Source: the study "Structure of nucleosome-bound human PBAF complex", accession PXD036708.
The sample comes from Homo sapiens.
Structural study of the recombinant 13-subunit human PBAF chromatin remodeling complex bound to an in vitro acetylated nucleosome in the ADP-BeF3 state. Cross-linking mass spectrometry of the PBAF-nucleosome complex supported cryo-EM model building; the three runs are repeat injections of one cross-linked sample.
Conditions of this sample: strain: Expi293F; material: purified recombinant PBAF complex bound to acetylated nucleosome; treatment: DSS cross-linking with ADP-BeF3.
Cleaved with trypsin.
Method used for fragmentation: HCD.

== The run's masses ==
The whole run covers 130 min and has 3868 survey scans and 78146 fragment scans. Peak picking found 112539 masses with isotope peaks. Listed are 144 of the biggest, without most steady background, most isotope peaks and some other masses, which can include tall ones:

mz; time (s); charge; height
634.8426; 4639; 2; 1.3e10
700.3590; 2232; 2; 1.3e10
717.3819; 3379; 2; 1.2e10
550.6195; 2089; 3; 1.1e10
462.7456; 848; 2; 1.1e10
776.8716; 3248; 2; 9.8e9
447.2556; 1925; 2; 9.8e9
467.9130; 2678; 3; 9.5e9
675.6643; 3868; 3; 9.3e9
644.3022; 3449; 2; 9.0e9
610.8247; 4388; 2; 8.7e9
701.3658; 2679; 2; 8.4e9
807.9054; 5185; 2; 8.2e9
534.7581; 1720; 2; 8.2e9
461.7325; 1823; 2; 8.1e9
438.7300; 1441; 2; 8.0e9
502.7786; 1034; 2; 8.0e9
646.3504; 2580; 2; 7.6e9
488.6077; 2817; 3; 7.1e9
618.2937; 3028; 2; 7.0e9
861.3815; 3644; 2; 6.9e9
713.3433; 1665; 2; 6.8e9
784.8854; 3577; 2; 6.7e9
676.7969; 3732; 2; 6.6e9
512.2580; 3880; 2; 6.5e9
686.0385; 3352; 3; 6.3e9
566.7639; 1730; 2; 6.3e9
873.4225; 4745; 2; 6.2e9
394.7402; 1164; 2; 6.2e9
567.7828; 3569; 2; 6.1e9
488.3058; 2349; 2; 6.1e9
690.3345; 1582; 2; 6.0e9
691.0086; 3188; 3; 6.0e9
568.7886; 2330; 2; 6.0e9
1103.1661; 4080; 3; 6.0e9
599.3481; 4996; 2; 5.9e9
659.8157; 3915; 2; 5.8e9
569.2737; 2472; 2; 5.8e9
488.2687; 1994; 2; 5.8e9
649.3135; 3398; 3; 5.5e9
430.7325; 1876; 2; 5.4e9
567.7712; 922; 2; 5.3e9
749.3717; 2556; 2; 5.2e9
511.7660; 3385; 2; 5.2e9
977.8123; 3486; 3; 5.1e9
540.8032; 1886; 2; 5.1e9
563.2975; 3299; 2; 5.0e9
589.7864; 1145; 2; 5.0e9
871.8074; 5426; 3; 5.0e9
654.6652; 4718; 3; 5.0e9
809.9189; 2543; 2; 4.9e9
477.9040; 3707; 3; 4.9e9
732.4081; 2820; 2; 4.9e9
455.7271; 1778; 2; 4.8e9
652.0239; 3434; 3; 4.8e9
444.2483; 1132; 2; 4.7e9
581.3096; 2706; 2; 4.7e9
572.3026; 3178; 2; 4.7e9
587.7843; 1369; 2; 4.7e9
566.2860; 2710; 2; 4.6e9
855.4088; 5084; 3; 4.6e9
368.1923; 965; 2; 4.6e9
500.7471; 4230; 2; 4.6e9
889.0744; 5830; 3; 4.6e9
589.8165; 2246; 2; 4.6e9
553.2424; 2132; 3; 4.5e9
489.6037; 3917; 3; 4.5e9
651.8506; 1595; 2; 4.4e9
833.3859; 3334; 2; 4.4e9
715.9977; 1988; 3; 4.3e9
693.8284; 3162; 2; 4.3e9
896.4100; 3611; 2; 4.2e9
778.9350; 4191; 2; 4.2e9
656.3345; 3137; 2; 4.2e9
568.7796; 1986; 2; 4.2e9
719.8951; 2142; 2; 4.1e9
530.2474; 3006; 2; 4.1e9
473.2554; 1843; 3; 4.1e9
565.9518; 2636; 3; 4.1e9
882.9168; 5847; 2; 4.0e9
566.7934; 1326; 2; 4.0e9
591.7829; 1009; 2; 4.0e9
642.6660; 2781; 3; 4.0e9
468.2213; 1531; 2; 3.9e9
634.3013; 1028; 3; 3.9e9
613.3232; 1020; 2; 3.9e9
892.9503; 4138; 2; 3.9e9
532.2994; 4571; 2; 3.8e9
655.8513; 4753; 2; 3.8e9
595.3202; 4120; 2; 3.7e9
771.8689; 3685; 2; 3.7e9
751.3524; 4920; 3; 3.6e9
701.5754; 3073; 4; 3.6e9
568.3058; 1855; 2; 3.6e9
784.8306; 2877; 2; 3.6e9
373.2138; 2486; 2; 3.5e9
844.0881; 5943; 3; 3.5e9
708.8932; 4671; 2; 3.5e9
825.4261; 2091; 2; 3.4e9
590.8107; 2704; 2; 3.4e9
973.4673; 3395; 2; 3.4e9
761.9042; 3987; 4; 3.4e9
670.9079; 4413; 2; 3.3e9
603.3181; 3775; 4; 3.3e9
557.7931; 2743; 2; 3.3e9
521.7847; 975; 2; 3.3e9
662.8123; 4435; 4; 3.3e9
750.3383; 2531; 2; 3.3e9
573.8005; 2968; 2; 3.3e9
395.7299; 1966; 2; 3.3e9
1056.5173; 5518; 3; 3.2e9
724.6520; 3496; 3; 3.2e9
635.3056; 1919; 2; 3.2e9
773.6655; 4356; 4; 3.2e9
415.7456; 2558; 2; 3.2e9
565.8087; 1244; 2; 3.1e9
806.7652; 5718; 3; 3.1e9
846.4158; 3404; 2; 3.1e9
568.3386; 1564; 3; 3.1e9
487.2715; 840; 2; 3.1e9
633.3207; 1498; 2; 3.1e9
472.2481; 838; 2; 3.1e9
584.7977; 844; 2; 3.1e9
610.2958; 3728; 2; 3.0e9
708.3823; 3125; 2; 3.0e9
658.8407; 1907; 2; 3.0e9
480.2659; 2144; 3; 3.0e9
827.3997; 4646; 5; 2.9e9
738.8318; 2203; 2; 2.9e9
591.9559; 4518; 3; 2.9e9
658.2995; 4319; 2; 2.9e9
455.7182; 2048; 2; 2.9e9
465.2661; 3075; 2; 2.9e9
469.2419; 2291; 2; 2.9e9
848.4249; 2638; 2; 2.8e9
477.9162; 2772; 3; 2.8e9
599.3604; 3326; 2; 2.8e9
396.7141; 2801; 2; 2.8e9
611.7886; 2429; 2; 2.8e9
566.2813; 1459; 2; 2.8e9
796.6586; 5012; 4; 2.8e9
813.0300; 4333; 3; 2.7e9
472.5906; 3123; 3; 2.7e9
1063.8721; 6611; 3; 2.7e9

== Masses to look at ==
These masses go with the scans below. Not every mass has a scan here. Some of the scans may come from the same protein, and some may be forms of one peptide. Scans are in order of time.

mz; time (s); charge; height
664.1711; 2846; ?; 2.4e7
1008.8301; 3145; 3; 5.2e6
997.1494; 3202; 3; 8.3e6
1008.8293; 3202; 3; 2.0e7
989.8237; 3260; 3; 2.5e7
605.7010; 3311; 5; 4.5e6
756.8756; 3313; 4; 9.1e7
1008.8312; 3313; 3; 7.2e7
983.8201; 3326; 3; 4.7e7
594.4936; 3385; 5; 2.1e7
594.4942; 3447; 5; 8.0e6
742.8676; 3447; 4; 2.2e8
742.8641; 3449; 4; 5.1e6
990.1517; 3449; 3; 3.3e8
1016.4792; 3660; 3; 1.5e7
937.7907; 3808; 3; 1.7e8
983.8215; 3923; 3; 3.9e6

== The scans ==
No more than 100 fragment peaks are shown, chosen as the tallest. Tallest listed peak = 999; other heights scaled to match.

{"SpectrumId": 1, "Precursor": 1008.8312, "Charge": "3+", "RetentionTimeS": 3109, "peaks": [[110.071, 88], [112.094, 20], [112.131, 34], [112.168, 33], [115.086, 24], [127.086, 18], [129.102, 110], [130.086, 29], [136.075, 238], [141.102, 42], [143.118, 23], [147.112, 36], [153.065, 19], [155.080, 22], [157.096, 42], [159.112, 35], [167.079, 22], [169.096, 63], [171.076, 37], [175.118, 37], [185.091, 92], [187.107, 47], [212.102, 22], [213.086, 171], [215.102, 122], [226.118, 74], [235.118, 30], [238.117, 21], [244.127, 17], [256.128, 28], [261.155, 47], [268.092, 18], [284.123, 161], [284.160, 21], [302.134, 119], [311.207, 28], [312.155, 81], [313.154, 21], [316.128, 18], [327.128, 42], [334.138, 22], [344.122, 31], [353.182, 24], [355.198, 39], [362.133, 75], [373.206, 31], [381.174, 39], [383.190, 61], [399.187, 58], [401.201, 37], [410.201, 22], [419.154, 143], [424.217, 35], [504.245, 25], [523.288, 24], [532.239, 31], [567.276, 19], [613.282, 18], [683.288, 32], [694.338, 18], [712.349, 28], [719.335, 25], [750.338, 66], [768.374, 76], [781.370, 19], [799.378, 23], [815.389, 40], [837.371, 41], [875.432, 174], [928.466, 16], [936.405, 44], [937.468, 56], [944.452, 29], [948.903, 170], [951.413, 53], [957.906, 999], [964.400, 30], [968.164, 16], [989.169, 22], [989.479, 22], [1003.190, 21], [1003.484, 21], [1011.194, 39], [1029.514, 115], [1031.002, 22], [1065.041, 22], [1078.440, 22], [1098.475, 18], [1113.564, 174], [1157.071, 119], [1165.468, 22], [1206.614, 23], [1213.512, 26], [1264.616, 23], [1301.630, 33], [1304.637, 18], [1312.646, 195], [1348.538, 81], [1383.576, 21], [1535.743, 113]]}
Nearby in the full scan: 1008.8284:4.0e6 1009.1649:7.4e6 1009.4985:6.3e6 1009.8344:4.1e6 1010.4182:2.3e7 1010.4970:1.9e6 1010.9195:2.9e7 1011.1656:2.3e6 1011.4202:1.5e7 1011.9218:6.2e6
Peaks accounted for: imm H (110.071); y1 (175.118); a2 (187.107); b2 (215.102); internal PAG (226.118); internal SPA-H2O (238.117); internal SPA (256.128); b3-H2O (284.123); internal SVP (284.160); b3 (302.134); internal VPD (312.155); internal SPAP (353.182); internal VSPA (355.198); a4 (373.206); b4-H2O (383.190); internal DSVP (399.187); b4 (401.201); internal PSPAG (410.201); internal PSPAGI (523.288); internal PDVSPA (567.276); b6 (613.282); b7-H2O (694.338); b7 (712.349); y13++ (768.374); b8-H2O (781.370); b8 (799.378); y6 (815.389); y7 (928.466); y17++ (937.468); b21-H2O++ (989.479); y8 (1029.514); y20++ (1065.041); y21++ (1113.564); y22++ (1157.071); y23++ (1206.614); y11 (1301.630); y25++ (1312.646); y13 (1535.743)
Rank 1: VDSVPDVSPAPSPAGIPHGSQTIGNH[Carbamidomethyl]FQR
Probability: 0.70
Competing matches: none
From: AT-rich interactive domain-containing protein 2 (ARID2, Q68CP9), if the peptide is right

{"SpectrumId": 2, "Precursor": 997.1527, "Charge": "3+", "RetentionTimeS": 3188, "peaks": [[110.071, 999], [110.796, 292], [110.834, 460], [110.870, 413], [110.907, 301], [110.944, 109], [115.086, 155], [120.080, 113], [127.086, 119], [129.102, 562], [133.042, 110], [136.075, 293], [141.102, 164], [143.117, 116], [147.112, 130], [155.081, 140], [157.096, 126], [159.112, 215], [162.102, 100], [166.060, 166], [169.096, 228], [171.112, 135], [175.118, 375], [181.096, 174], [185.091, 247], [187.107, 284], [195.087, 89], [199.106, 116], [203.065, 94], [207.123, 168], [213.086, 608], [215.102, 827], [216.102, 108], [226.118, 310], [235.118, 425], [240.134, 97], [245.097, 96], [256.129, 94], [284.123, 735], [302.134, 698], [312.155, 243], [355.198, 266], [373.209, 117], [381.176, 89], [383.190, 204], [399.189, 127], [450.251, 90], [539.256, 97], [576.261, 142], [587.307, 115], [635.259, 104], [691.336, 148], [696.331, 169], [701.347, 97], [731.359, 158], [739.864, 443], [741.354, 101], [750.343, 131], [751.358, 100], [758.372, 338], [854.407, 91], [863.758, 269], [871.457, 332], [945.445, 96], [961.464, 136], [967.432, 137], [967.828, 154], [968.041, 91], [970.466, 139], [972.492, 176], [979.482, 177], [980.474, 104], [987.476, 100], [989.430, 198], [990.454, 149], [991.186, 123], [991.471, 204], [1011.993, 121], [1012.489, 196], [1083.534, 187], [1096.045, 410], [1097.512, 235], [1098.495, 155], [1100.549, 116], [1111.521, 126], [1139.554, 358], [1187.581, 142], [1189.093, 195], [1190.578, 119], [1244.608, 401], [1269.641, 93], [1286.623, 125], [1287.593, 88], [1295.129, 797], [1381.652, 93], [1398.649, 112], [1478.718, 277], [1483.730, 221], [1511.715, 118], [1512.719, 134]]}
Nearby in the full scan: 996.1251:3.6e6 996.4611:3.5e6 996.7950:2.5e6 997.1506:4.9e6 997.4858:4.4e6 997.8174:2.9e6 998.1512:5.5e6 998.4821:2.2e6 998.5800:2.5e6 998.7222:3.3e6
Peaks accounted for: no ion series assigned
Rank 1: none found

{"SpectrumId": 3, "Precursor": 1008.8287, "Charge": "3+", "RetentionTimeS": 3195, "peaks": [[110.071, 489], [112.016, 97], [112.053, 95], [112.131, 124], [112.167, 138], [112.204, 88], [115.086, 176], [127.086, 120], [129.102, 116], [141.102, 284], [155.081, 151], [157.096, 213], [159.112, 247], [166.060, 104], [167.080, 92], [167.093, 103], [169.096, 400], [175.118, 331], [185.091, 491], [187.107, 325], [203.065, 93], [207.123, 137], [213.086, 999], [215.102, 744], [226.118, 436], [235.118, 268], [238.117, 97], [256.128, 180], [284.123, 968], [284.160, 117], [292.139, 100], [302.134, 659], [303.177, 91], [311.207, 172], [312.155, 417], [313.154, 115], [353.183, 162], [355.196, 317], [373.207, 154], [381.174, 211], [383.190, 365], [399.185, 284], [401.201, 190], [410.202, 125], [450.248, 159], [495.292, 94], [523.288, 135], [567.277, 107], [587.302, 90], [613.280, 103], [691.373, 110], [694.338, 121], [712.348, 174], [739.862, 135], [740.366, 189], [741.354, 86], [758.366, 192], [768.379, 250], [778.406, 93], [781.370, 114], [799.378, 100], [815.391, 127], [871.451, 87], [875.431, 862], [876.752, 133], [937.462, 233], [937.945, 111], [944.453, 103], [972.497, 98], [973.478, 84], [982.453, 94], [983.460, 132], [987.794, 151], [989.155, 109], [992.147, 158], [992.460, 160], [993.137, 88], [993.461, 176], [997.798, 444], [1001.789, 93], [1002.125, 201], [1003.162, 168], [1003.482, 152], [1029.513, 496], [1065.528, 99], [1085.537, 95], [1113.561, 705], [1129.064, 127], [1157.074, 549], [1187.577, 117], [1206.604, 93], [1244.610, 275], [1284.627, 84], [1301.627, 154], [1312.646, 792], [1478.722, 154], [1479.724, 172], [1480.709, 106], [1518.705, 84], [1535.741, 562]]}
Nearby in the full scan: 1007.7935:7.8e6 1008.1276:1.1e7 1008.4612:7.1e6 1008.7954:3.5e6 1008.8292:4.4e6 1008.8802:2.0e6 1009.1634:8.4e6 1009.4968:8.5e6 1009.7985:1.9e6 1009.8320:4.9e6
Peaks accounted for: imm H (110.071); internal PA-CO (141.102); internal SP-CO (157.096); internal SP-H2O (167.080); internal PA (169.096); y1 (175.118); internal SP (185.091); a2 (187.107); internal DS (203.065); internal PD (213.086); b2 (215.102); internal PAG (226.118); internal SPA-H2O (238.117); internal SPA (256.128); b3-H2O (284.123); internal SVP (284.160); internal PH[Carbamidomethyl] (292.139); b3 (302.134); y2 (303.177); internal VPD (312.155); internal SPAP (353.183); internal VSPA (355.196); a4 (373.207); b4-H2O (383.190); internal DSVP (399.185); b4 (401.201); internal PSPAG (410.202); y3 (450.248); internal PSPAGI (523.288); internal PDVSPA (567.277); y4 (587.302); b6 (613.280); b7-H2O (694.338); b7 (712.348); y6 (758.366); y13++ (768.379); b8-H2O (781.370); b8 (799.378); y7 (871.451); y17++ (937.462); y8 (972.497); parent-NH3+++ (1003.162); y19++ (1029.513); y21++ (1113.561); y22++ (1157.074); y10 (1187.577); y23++ (1206.604); y11 (1244.610); b14-H2O (1301.627); y25++ (1312.646); y13-NH3 (1518.705); y13 (1535.741)
Rank 1: VDSVPDVSPAPSPAGIPH[Carbamidomethyl]GSQTIGNHFQR
Probability: 0.60
Competing matches: none
From: AT-rich interactive domain-containing protein 2 (ARID2, Q68CP9), if the peptide is right

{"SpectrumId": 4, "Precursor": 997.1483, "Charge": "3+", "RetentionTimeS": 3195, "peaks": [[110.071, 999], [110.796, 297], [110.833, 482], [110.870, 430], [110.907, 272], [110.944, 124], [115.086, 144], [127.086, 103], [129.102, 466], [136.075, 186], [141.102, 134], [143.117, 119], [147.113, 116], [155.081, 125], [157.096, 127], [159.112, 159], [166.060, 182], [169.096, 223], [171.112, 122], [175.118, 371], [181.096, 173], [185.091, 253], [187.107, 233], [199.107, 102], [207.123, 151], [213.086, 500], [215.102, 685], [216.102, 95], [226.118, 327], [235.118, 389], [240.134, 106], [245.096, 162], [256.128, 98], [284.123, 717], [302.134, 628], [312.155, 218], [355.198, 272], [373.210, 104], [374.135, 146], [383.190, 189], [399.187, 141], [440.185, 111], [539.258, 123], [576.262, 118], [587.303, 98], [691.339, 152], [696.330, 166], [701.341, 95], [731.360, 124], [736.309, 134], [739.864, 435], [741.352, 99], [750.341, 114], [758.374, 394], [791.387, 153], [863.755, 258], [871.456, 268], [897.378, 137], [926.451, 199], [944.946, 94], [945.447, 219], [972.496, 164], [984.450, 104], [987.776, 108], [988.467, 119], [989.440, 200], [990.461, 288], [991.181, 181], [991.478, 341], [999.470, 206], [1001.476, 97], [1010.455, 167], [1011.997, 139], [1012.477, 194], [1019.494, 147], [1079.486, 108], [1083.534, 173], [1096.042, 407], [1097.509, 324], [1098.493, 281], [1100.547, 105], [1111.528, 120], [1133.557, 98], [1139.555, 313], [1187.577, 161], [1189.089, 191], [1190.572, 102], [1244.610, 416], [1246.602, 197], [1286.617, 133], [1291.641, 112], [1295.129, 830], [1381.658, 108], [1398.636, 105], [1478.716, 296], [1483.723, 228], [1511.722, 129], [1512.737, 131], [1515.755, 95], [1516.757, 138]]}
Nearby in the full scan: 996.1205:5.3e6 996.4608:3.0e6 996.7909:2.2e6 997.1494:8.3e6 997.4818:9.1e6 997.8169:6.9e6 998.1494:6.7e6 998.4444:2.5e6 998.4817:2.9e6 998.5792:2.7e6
Peaks accounted for: no ion series assigned
Rank 1: no reliable match

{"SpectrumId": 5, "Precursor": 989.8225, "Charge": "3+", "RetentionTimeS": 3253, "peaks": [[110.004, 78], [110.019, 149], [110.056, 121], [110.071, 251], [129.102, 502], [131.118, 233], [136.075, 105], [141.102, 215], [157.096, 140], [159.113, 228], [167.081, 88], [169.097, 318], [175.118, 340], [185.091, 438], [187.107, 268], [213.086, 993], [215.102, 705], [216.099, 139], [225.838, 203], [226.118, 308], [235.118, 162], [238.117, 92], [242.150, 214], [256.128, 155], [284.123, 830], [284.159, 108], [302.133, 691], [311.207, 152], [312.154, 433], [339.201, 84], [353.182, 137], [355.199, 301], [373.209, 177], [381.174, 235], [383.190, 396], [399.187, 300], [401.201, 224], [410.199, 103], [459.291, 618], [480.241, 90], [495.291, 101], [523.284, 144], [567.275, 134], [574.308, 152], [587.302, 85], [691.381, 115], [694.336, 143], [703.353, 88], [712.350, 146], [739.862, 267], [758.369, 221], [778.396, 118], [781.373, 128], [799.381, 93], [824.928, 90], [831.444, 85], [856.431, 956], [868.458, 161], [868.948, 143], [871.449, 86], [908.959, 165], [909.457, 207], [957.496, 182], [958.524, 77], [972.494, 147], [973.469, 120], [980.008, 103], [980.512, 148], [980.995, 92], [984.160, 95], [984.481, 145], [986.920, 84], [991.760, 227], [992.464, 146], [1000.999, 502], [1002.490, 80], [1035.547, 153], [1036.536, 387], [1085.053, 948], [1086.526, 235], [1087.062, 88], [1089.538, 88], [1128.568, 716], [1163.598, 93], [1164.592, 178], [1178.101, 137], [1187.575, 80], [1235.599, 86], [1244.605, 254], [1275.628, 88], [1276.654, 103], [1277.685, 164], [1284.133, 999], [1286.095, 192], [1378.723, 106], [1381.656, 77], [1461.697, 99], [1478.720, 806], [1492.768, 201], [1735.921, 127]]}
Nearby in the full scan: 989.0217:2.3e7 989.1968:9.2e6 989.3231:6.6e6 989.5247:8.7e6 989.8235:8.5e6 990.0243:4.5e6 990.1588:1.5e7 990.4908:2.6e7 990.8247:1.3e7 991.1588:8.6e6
Peaks accounted for: imm H (110.071); internal PA-CO (141.102); internal SP-CO (157.096); internal SP-H2O (167.081); internal PA (169.097); y1 (175.118); internal SP (185.091); a2 (187.107); internal PD (213.086); b2 (215.102); internal SQ (216.099); internal PAG (226.118); internal PH (235.118); internal SPA-H2O (238.117); internal AGI (242.150); internal SPA (256.128); b3-H2O (284.123); internal SVP (284.159); b3 (302.133); internal VPD (312.154); internal PAGI (339.201); internal SPAP (353.182); a4 (373.209); b4-H2O (383.190); internal DSVP (399.187); b4 (401.201); internal PSPAG (410.199); b5-H2O (480.241); internal PSPAGI (523.284); internal PDVSPA (567.275); y4 (587.302); b7-H2O (694.336); b7 (712.350); y13++ (739.862); y6 (758.369); b8-H2O (781.373); b8 (799.381); y7 (871.449); y17++ (908.959); y17++ isotope (909.457); y8 (972.494); parent-NH3+++ (984.160); y19++ (1000.999); y21++ (1085.053); y22++ (1128.568); y23++ (1178.101); y10 (1187.575); y24++ (1235.599); y11 (1244.605); y25-NH3++ (1275.628); y25++ (1284.133); y12 (1381.656); y13-NH3 (1461.697); y13 (1478.720)
Rank 1: VDSVPDVSPAPSPAGIPHGSQTIGNHFQR
Probability: 0.99
Competing matches: none
From: AT-rich interactive domain-containing protein 2 (ARID2, Q68CP9)

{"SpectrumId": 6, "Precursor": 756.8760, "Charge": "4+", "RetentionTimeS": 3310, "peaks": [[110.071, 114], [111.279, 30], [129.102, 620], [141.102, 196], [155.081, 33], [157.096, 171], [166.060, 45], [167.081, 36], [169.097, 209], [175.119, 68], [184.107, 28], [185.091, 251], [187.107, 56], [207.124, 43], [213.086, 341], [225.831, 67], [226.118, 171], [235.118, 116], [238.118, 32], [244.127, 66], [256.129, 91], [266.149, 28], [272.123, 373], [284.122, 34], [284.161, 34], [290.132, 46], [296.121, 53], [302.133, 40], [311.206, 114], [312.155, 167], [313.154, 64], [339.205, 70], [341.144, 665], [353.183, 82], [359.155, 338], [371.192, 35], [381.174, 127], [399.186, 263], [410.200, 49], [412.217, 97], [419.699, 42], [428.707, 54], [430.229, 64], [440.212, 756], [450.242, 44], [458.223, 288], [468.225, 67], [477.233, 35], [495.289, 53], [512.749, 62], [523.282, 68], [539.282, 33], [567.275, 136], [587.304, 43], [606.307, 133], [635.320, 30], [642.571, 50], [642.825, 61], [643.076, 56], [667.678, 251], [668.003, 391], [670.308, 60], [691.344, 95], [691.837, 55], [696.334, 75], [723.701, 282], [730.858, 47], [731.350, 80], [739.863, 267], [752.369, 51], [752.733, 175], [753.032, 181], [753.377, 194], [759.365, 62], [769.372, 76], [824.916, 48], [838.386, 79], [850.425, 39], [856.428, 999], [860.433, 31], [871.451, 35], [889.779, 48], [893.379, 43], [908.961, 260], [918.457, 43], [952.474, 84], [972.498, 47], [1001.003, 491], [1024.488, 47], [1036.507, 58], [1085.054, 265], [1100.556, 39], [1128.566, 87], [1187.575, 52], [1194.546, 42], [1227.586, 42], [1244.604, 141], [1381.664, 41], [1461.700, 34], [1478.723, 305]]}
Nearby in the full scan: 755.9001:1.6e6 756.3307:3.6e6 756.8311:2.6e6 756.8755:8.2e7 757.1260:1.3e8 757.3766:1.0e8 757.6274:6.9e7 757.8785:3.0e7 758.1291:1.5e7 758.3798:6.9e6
Against scan 5, this peptide measures about 57.03 Da heavier. Shared peaks include that scan's y11, y12, y13, y13++, y17++, y19++, y21++ and y22++. Shifted by that mass: scan 5's b2 to 272.123, b3 to 359.155, b4 to 458.223, b7 to 769.372.
Peaks accounted for: imm H (110.071); a1 (129.102); internal PA-CO (141.102); b1 (157.096); internal SP-H2O (167.081); internal PA (169.097); y1 (175.119); internal SP (185.091); internal SV (187.107); internal PH-CO (207.124); internal PD (213.086); internal PAG (226.118); internal PH (235.118); internal SPA-H2O (238.118); a2 (244.127); internal SPA (256.129); internal PAP (266.149); b2 (272.123); internal DSV-H2O (284.122); internal SVP (284.161); internal DSV (302.133); internal VPD (312.155); b3-H2O (341.144); internal SPAP (353.183); b3 (359.155); internal DSVP (399.186); internal PSPAG (410.200); a4 (430.229); b4-H2O (440.212); y3 (450.242); b4 (458.223); internal PSPAGI (523.282); internal PDVSPA (567.275); y4 (587.304); y17+++ (606.307); y18+++ (635.320); y19+++ (667.678); b6 (670.308); y12++ (691.344); y21+++ (723.701); y13-H2O++ (730.858); y13-NH3++ (731.350); y13++ (739.863); parent-H2O++++ (752.369); b7 (769.372); y15++ (824.916); b8-H2O (838.386); y25+++ (856.428); y16++ (860.433); y7 (871.451); y17++ (908.961); y27+++ (918.457); y18++ (952.474); y8 (972.498); y19++ (1001.003); b10 (1024.488); y20++ (1036.507); y21++ (1085.054); y9 (1100.556); y22++ (1128.566); y10 (1187.575); y11-NH3 (1227.586); y11 (1244.604); y12 (1381.664); y13-NH3 (1461.700); y13 (1478.723)
Rank 1: [Carbamidomethyl]-VDSVPDVSPAPSPAGIPHGSQTIGNHFQR
Probability: 0.85
Competing matches: none
From: AT-rich interactive domain-containing protein 2 (ARID2, Q68CP9)

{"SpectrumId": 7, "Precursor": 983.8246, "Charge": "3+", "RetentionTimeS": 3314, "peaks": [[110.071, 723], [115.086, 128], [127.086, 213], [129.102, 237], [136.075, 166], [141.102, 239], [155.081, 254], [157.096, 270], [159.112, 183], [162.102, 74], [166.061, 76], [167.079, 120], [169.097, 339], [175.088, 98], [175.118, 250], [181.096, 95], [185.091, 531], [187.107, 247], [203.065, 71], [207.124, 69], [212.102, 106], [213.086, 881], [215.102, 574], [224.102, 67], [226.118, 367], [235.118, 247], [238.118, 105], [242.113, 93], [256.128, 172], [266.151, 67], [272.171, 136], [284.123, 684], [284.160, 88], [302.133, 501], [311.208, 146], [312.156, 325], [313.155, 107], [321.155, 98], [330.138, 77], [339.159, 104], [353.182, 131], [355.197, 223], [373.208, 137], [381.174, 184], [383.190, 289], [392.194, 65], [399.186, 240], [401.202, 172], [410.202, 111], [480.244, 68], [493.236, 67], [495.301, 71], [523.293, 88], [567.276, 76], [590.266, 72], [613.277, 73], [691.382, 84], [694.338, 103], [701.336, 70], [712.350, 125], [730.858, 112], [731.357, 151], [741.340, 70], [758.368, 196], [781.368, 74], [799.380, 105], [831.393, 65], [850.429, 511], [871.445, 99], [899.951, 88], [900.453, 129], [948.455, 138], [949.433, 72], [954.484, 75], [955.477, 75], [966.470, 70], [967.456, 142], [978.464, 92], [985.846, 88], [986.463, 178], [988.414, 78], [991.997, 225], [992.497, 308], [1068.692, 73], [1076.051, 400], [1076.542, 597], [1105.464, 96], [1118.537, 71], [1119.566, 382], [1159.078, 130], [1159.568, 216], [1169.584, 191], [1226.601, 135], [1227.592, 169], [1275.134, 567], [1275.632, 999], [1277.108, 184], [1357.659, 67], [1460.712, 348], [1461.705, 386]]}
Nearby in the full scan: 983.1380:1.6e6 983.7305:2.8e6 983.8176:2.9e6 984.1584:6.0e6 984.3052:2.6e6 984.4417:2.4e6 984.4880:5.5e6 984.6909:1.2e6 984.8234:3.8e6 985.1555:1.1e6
Against scan 5, this peptide measures about 17.99 Da lighter. Recurring here: scan 5's b2, b3, b4, b7, b8, y1, y6 and y7. Shifted by that mass, divided by the ion's charge: scan 5's y8 to 954.484, y10 to 1169.584, y11 to 1226.601, y13 to 1460.712, y13++ to 730.858.
Peaks accounted for: imm H (110.071); y1 (175.118); a2 (187.107); b2 (215.102); internal PAG (226.118); internal SPA-H2O (238.118); internal SPA (256.128); internal PAP (266.151); b3-H2O (284.123); internal SVP (284.160); b3 (302.133); internal VPD (312.156); internal SPAP (353.182); internal VSPA (355.197); a4 (373.208); b4-H2O (383.190); internal DSVP (399.186); b4 (401.202); internal PSPAG (410.202); b5-H2O (480.244); internal PDVSPA (567.276); internal PHGSQT[Dehydrated] (590.266); b6 (613.277); b7-H2O (694.338); y5 (701.336); b7 (712.350); y13++ (730.858); y13++ isotope (731.357); y6-NH3 (741.340); y6 (758.368); b8-H2O (781.368); b8 (799.380); y7 (871.445); y17++ (899.951); y17++ isotope (900.453); y8 (954.484); b10 (967.456); y19++ (991.997); y19++ isotope (992.497); y21++ (1076.051); y22++ (1119.566); y10 (1169.584); y11 (1226.601); y25++ (1275.134); y25++ isotope (1275.632); y13 (1460.712); y13 isotope (1461.705)
Rank 1: VDSVPDVSPAPSPAGIPHGSQT[Dehydrated]IGNHFQR
Probability: 0.70
Competing matches: VDSVPDVSPAPSPAGIPHGS[Dehydrated]QTIGNHFQR - 0.20
These differ only in where the modification sits.
From: AT-rich interactive domain-containing protein 2 (ARID2, Q68CP9)

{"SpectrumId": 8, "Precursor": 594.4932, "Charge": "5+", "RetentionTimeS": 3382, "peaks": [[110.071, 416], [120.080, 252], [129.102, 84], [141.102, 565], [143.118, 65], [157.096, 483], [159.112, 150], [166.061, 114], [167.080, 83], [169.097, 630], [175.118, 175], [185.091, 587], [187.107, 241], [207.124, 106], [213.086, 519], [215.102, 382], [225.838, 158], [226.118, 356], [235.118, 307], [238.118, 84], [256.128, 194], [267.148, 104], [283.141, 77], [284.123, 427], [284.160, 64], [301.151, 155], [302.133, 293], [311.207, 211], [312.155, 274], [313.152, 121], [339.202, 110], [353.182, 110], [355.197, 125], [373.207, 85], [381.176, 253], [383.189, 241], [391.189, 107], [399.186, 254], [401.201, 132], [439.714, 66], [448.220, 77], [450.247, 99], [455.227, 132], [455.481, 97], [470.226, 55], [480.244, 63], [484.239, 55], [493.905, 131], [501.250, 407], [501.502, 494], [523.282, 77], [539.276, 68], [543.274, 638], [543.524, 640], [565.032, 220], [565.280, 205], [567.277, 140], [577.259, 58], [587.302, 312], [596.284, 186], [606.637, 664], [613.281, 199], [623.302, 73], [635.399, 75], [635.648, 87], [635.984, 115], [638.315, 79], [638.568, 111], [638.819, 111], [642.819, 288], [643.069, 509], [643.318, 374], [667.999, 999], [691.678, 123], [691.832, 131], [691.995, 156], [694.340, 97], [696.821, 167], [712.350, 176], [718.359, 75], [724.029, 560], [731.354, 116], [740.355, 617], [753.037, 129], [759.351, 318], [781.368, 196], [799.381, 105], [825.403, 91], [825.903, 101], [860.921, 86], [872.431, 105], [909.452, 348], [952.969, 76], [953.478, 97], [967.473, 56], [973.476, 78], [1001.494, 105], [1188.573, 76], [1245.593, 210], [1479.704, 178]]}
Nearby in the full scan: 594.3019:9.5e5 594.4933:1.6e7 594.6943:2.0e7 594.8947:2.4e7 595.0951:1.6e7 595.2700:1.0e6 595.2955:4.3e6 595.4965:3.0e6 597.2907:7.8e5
Relative to scan 5, this peptide measures about 0.98 Da heavier. The peaks in common include that scan's b2, b3, b4, b7, b8, y1 and y4. Moved by the same mass: that scan's y6 to 759.351, y7 to 872.431, y8 to 973.476, y10 to 1188.573, y11 to 1245.593.
Peaks accounted for: imm H (110.071); imm F (120.080); internal PA-CO (141.102); internal SP-CO (157.096); internal SP-H2O (167.080); internal PA (169.097); y1 (175.118); internal SP (185.091); a2 (187.107); internal PH-CO (207.124); internal PD (213.086); b2 (215.102); internal PAG (226.118); internal PH (235.118); internal SPA-H2O (238.118); internal SPA (256.128); b3-H2O (284.123); internal SVP (284.160); b3 (302.133); internal VPD (312.155); internal SPAG (313.152); internal PAGI (339.202); internal SPAP (353.182); internal VSPA (355.197); a4 (373.207); b4-H2O (383.189); internal DSVP (399.186); b4 (401.201); y3 (450.247); b5-H2O (480.244); y13+++ (493.905); internal PSPAGI (523.282); internal PDVSPA (567.277); y4 (587.302); y17+++ (606.637); b6 (613.281); y11++ (623.302); y18+++ (635.648); y18+++ isotope (635.984); y19+++ (667.999); y20+++ (691.678); y12++ (691.832); b7-H2O (694.340); b7 (712.350); y21+++ (724.029); y13-H2O++ (731.354); y13++ (740.355); y22+++ (753.037); y6 (759.351); b8-H2O (781.368); b8 (799.381); y15++ (825.403); y15++ isotope (825.903); y16++ (860.921); y7 (872.431); y17++ (909.452); y18++ (952.969); y18++ isotope (953.478); b10 (967.473); y8 (973.476); y19++ (1001.494); y10 (1188.573); y11 (1245.593); y13 (1479.704)
Rank 1: VDSVPDVSPAPSPAGIPHGSQTIGN[Deamidated]HFQR
Probability: 0.98
Competing matches: none
From: AT-rich interactive domain-containing protein 2 (ARID2, Q68CP9)

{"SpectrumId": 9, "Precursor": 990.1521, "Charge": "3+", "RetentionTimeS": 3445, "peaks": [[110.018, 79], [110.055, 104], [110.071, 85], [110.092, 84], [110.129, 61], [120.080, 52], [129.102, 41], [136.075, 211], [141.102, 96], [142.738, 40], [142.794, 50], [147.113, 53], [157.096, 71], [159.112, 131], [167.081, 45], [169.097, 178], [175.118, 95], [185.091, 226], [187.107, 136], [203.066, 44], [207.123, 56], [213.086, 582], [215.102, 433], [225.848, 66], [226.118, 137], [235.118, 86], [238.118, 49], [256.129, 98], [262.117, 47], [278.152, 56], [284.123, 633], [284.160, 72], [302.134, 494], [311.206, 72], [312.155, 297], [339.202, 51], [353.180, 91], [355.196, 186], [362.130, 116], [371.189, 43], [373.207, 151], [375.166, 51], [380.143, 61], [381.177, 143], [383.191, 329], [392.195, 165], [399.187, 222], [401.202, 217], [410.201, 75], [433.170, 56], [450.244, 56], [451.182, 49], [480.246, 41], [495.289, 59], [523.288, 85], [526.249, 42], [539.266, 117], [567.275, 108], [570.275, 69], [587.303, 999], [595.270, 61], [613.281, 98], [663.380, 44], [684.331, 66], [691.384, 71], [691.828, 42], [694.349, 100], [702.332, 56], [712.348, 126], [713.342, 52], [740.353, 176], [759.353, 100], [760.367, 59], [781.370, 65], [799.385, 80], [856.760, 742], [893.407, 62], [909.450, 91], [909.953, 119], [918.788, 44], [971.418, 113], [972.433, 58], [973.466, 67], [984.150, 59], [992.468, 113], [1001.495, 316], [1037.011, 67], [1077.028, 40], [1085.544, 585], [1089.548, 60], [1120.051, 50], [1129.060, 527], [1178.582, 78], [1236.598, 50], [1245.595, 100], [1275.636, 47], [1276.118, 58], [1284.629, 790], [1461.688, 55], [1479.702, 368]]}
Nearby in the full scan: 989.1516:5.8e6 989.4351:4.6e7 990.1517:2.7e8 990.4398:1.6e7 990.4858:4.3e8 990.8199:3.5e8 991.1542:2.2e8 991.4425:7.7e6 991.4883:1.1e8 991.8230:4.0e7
The same neutral mass as scan 8, in a different charge state. Recurring here: that scan's y4, y6, y11, y12++, y13, y13++, y17++ and y19++.
Peaks accounted for: imm H (110.071); imm F (120.080); internal PA-CO (141.102); internal SP-CO (157.096); internal SP-H2O (167.081); internal PA (169.097); y1 (175.118); internal SP (185.091); a2 (187.107); internal DS (203.066); internal PH-CO (207.123); internal PD (213.086); b2 (215.102); internal PAG (226.118); internal PH (235.118); internal SPA-H2O (238.118); internal SPA (256.129); b3-H2O (284.123); internal SVP (284.160); b3 (302.134); internal VPD (312.155); internal PAGI (339.202); internal SPAP (353.180); internal VSPA (355.196); a4 (373.207); b4-H2O (383.191); internal DSVP (399.187); b4 (401.202); internal PSPAG (410.201); y3 (450.244); b5-H2O (480.246); internal PSPAGI (523.288); internal PDVSPA (567.275); y4-NH3 (570.275); y4 (587.303); b6-H2O (595.270); b6 (613.281); y12++ (691.828); y5 (702.332); b7 (712.348); y13++ (740.353); y6 (759.353); b8-H2O (781.370); b8 (799.385); y17++ (909.450); y17++ isotope (909.953); y27+++ (918.788); parent-H2O+++ (984.150); y19++ (1001.495); y20++ (1037.011); y21-NH3++ (1077.028); y21++ (1085.544); y22-H2O++ (1120.051); y22++ (1129.060); y23++ (1178.582); y11 (1245.595); y25-H2O++ (1275.636); y25-NH3++ (1276.118); y25++ (1284.629); y13-H2O (1461.688); y13 (1479.702)
Rank 1: VDSVPDVSPAPSPAGIPHGSQTIGN[Deamidated]HFQR
Probability: 0.99
Competing matches: none
From: AT-rich interactive domain-containing protein 2 (ARID2, Q68CP9)

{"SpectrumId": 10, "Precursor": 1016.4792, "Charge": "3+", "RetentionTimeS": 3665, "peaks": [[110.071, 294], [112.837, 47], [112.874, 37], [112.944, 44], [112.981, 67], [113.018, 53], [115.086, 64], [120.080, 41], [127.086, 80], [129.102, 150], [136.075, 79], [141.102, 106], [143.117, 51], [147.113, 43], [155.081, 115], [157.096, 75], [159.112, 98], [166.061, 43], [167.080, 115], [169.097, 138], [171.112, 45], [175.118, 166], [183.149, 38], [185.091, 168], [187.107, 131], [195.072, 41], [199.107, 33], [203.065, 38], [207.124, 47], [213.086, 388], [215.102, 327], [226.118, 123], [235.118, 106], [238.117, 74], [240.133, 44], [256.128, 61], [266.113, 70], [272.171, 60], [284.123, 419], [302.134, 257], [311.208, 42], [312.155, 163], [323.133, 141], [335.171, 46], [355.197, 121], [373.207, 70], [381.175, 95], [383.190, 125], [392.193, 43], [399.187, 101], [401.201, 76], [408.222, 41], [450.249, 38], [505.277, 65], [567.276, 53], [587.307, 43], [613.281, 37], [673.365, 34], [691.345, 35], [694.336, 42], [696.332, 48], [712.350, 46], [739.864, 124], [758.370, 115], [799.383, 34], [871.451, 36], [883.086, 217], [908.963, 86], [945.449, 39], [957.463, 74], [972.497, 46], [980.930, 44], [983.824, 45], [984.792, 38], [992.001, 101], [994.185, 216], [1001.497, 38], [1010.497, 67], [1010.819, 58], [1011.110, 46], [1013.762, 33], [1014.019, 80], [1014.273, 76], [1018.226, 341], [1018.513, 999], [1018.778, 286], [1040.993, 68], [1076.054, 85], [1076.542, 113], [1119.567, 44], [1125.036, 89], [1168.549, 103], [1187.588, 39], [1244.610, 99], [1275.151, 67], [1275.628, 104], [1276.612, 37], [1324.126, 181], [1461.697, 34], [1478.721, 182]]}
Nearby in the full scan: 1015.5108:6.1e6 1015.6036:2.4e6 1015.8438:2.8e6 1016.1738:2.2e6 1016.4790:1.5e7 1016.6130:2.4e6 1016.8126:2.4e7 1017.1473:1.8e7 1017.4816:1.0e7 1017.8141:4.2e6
Against scan 6, this peptide measures about 22.94 Da heavier. The peaks in common include that scan's y7, y8, y10, y11, y12++, y13, y13++ and y17++.
Peaks accounted for: imm H (110.071); imm F (120.080); y1 (175.118); a2 (187.107); b2 (215.102); internal PAG (226.118); internal SPA-H2O (238.117); internal SPA (256.128); b3-H2O (284.123); b3 (302.134); internal VPD (312.155); internal VSPA (355.197); a4 (373.207); b4-H2O (383.190); internal DSVP (399.187); b4 (401.201); y3 (450.249); internal PDVSPA (567.276); y4 (587.307); b6 (613.281); y12++ (691.345); b7-H2O (694.336); b7 (712.350); y13++ (739.864); y6 (758.370); b8 (799.383); y7 (871.451); y17++ (908.963); y8 (972.497); parent-H3PO4+++ (983.824); y19-H3PO4++ (992.001); y19++ (1040.993); y21-H3PO4++ (1076.054); y22-H3PO4++ (1119.567); y21++ (1125.036); y22++ (1168.549); y10 (1187.588); y11 (1244.610); y25++ (1324.126); y13-NH3 (1461.697); y13 (1478.721)
Rank 1: VDSVPDVSPAPS[Phospho]PAGIPHGSQTIGNHFQR
Probability: 0.95
Competing matches: none
From: AT-rich interactive domain-containing protein 2 (ARID2, Q68CP9)

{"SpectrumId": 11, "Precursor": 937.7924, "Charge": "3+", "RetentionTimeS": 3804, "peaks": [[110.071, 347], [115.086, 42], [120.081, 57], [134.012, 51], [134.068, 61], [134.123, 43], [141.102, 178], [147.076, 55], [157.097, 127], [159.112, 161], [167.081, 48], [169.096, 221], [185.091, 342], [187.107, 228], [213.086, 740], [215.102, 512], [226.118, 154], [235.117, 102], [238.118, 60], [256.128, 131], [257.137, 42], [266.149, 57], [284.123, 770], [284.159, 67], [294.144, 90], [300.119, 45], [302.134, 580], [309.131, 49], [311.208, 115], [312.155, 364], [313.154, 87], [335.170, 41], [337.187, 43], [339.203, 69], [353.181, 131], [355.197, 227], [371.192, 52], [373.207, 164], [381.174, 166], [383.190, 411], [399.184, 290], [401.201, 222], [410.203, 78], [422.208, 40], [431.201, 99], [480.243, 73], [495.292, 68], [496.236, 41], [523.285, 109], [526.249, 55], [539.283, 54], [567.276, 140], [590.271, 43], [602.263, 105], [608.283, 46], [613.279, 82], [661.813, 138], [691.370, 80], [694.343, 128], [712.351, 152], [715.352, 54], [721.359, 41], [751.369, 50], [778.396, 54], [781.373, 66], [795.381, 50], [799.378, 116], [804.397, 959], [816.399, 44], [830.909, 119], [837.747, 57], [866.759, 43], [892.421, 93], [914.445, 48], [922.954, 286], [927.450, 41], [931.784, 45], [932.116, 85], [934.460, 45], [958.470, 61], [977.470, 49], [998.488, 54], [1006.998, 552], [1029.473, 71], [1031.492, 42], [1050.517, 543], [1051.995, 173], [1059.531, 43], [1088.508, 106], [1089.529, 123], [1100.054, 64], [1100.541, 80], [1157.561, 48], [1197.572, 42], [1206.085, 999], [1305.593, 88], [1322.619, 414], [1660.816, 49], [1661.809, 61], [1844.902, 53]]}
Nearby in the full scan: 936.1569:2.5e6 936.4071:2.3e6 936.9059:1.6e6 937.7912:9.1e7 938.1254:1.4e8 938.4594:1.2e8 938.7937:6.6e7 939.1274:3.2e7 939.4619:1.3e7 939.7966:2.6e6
Compared with scan 5, this peptide measures about 156.09 Da lighter. Shared peaks include that scan's b2, b3, b4, b7 and b8. Moved by the same mass: that scan's y4 to 431.201 (y3 here), y7 to 715.352 (y6 here), y8 to 816.399 (y7 here), y10 to 1031.492 (y9 here), y11 to 1088.508 (y10 here).
Peaks accounted for: imm H (110.071); imm F (120.081); internal PA-CO (141.102); y1 (147.076); internal SP-CO (157.097); internal SP-H2O (167.081); internal PA (169.096); internal SP (185.091); a2 (187.107); internal PD (213.086); b2 (215.102); internal PAG (226.118); internal PH (235.117); internal SPA-H2O (238.118); internal SPA (256.128); internal PAP (266.149); b3-H2O (284.123); internal SVP (284.159); y2 (294.144); b3 (302.134); internal GNH (309.131); internal VPD (312.155); internal PAGI (339.203); internal SPAP (353.181); internal VSPA (355.197); a4 (373.207); b4-H2O (383.190); internal DSVP (399.184); b4 (401.201); internal PSPAG (410.203); y3 (431.201); b5-H2O (480.243); internal PDVSP (496.236); internal PSPAGI (523.285); internal PDVSPA (567.276); y5 (602.263); b6 (613.279); y12++ (661.813); b7-H2O (694.343); b7 (712.351); y6 (715.352); b8-H2O (781.373); b8 (799.378); y7 (816.399); y16++ (830.909); y18-NH3++ (914.445); y18++ (922.954); parent-H2O+++ (931.784); parent-NH3+++ (932.116); b20++ (934.460); y19++ (958.470); b21++ (998.488); y20++ (1006.998); y9 (1031.492); y21++ (1050.517); y10 (1088.508); y22++ (1100.054); y23++ (1157.561); y24-NH3++ (1197.572); y24++ (1206.085); y12-NH3 (1305.593); y12 (1322.619); y16 (1660.816); y16 isotope (1661.809); y18 (1844.902)
Rank 1: VDSVPDVSPAPSPAGIPHGSQTIGNHFQ
Probability: 0.99
Competing matches: none
From: AT-rich interactive domain-containing protein 2 (ARID2, Q68CP9)

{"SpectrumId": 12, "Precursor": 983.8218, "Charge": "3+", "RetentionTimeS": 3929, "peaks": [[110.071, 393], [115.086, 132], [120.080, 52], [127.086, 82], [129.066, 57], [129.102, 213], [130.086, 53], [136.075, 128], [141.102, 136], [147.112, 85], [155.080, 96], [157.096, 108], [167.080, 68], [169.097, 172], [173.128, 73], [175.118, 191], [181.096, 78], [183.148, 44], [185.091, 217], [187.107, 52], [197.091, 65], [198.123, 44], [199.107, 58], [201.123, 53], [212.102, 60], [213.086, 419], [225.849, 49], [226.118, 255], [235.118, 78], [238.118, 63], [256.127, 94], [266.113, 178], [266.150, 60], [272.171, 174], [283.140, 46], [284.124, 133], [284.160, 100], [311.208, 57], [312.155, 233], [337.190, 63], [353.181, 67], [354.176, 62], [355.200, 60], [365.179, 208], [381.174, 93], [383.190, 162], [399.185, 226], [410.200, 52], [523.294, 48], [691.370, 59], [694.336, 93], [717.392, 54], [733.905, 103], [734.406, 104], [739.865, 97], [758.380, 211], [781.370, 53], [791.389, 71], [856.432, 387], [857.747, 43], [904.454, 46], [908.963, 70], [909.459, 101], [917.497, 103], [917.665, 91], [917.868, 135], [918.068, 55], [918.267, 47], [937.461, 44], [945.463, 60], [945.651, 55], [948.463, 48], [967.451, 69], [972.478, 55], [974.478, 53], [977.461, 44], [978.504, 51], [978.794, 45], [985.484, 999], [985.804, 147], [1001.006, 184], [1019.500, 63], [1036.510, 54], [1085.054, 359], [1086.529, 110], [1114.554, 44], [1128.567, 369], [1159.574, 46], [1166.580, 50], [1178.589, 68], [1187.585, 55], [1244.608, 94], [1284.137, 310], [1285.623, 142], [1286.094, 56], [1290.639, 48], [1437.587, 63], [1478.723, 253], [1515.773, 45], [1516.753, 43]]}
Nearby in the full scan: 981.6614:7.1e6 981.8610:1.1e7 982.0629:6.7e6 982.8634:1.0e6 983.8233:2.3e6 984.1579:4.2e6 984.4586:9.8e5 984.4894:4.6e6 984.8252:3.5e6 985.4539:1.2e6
Peaks accounted for: imm H (110.071); imm F (120.080); a2 (169.097); y1 (175.118); b2 (197.091); internal PAG (226.118); a3 (256.127); b3-H2O (266.113); internal PAP (266.150); b3 (284.124); internal SVP (284.160); internal VPD (312.155); internal SPAP (353.181); b4-H2O (365.179); internal D[Dehydrated]SVP (381.174); b4 (383.190); internal SVPD (399.185); internal PSPAG (410.200); b7 (694.336); y13++ (739.865); b8 (781.370); y17++ (908.963); y17++ isotope (909.459); y19++ (1001.006); y20++ (1036.510); y21++ (1085.054); y22++ (1128.567); y10 (1187.585); y11 (1244.608); y25++ (1284.137); y13 (1478.723)
Rank 1: VD[Dehydrated]SVPDVSPAPSPAGIPHGSQTIGNHFQR
Probability: 0.35
Competing matches: none
From: AT-rich interactive domain-containing protein 2 (ARID2, Q68CP9), if the peptide is right

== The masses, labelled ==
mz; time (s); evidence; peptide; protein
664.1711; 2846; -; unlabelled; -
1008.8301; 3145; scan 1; VDSVPDVSPAPSPAGIPHGSQTIGNH[Carbamidomethyl]FQR (uncertain); ARID2, if the peptide is right
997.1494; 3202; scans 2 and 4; unlabelled; -
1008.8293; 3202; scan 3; VDSVPDVSPAPSPAGIPH[Carbamidomethyl]GSQTIGNHFQR (uncertain); ARID2, if the peptide is right
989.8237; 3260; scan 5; VDSVPDVSPAPSPAGIPHGSQTIGNHFQR; ARID2
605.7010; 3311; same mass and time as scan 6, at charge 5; [Carbamidomethyl]-VDSVPDVSPAPSPAGIPHGSQTIGNHFQR; ARID2
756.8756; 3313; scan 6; [Carbamidomethyl]-VDSVPDVSPAPSPAGIPHGSQTIGNHFQR; ARID2
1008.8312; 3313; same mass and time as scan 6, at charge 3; [Carbamidomethyl]-VDSVPDVSPAPSPAGIPHGSQTIGNHFQR; ARID2
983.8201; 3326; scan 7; VDSVPDVSPAPSPAGIPHGSQT[Dehydrated]IGNHFQR (site uncertain); ARID2
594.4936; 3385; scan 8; VDSVPDVSPAPSPAGIPHGSQTIGN[Deamidated]HFQR; ARID2
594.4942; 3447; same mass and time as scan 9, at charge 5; VDSVPDVSPAPSPAGIPHGSQTIGN[Deamidated]HFQR; ARID2
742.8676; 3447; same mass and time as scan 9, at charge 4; VDSVPDVSPAPSPAGIPHGSQTIGN[Deamidated]HFQR; ARID2
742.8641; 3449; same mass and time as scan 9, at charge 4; VDSVPDVSPAPSPAGIPHGSQTIGN[Deamidated]HFQR; ARID2
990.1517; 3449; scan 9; VDSVPDVSPAPSPAGIPHGSQTIGN[Deamidated]HFQR; ARID2
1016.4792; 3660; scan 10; VDSVPDVSPAPS[Phospho]PAGIPHGSQTIGNHFQR; ARID2
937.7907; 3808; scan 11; VDSVPDVSPAPSPAGIPHGSQTIGNHFQ; ARID2
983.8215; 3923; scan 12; VD[Dehydrated]SVPDVSPAPSPAGIPHGSQTIGNHFQR (only a guess); ARID2, if the peptide is right

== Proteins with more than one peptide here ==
- Scans 5, 6, 7, 8, 9, 10 and 11: 2 peptides of AT-rich interactive domain-containing protein 2 (ARID2, Q68CP9). These scans cover residues 624-652 of its 1835 residues. Scans 1, 3 and 12 may belong here too.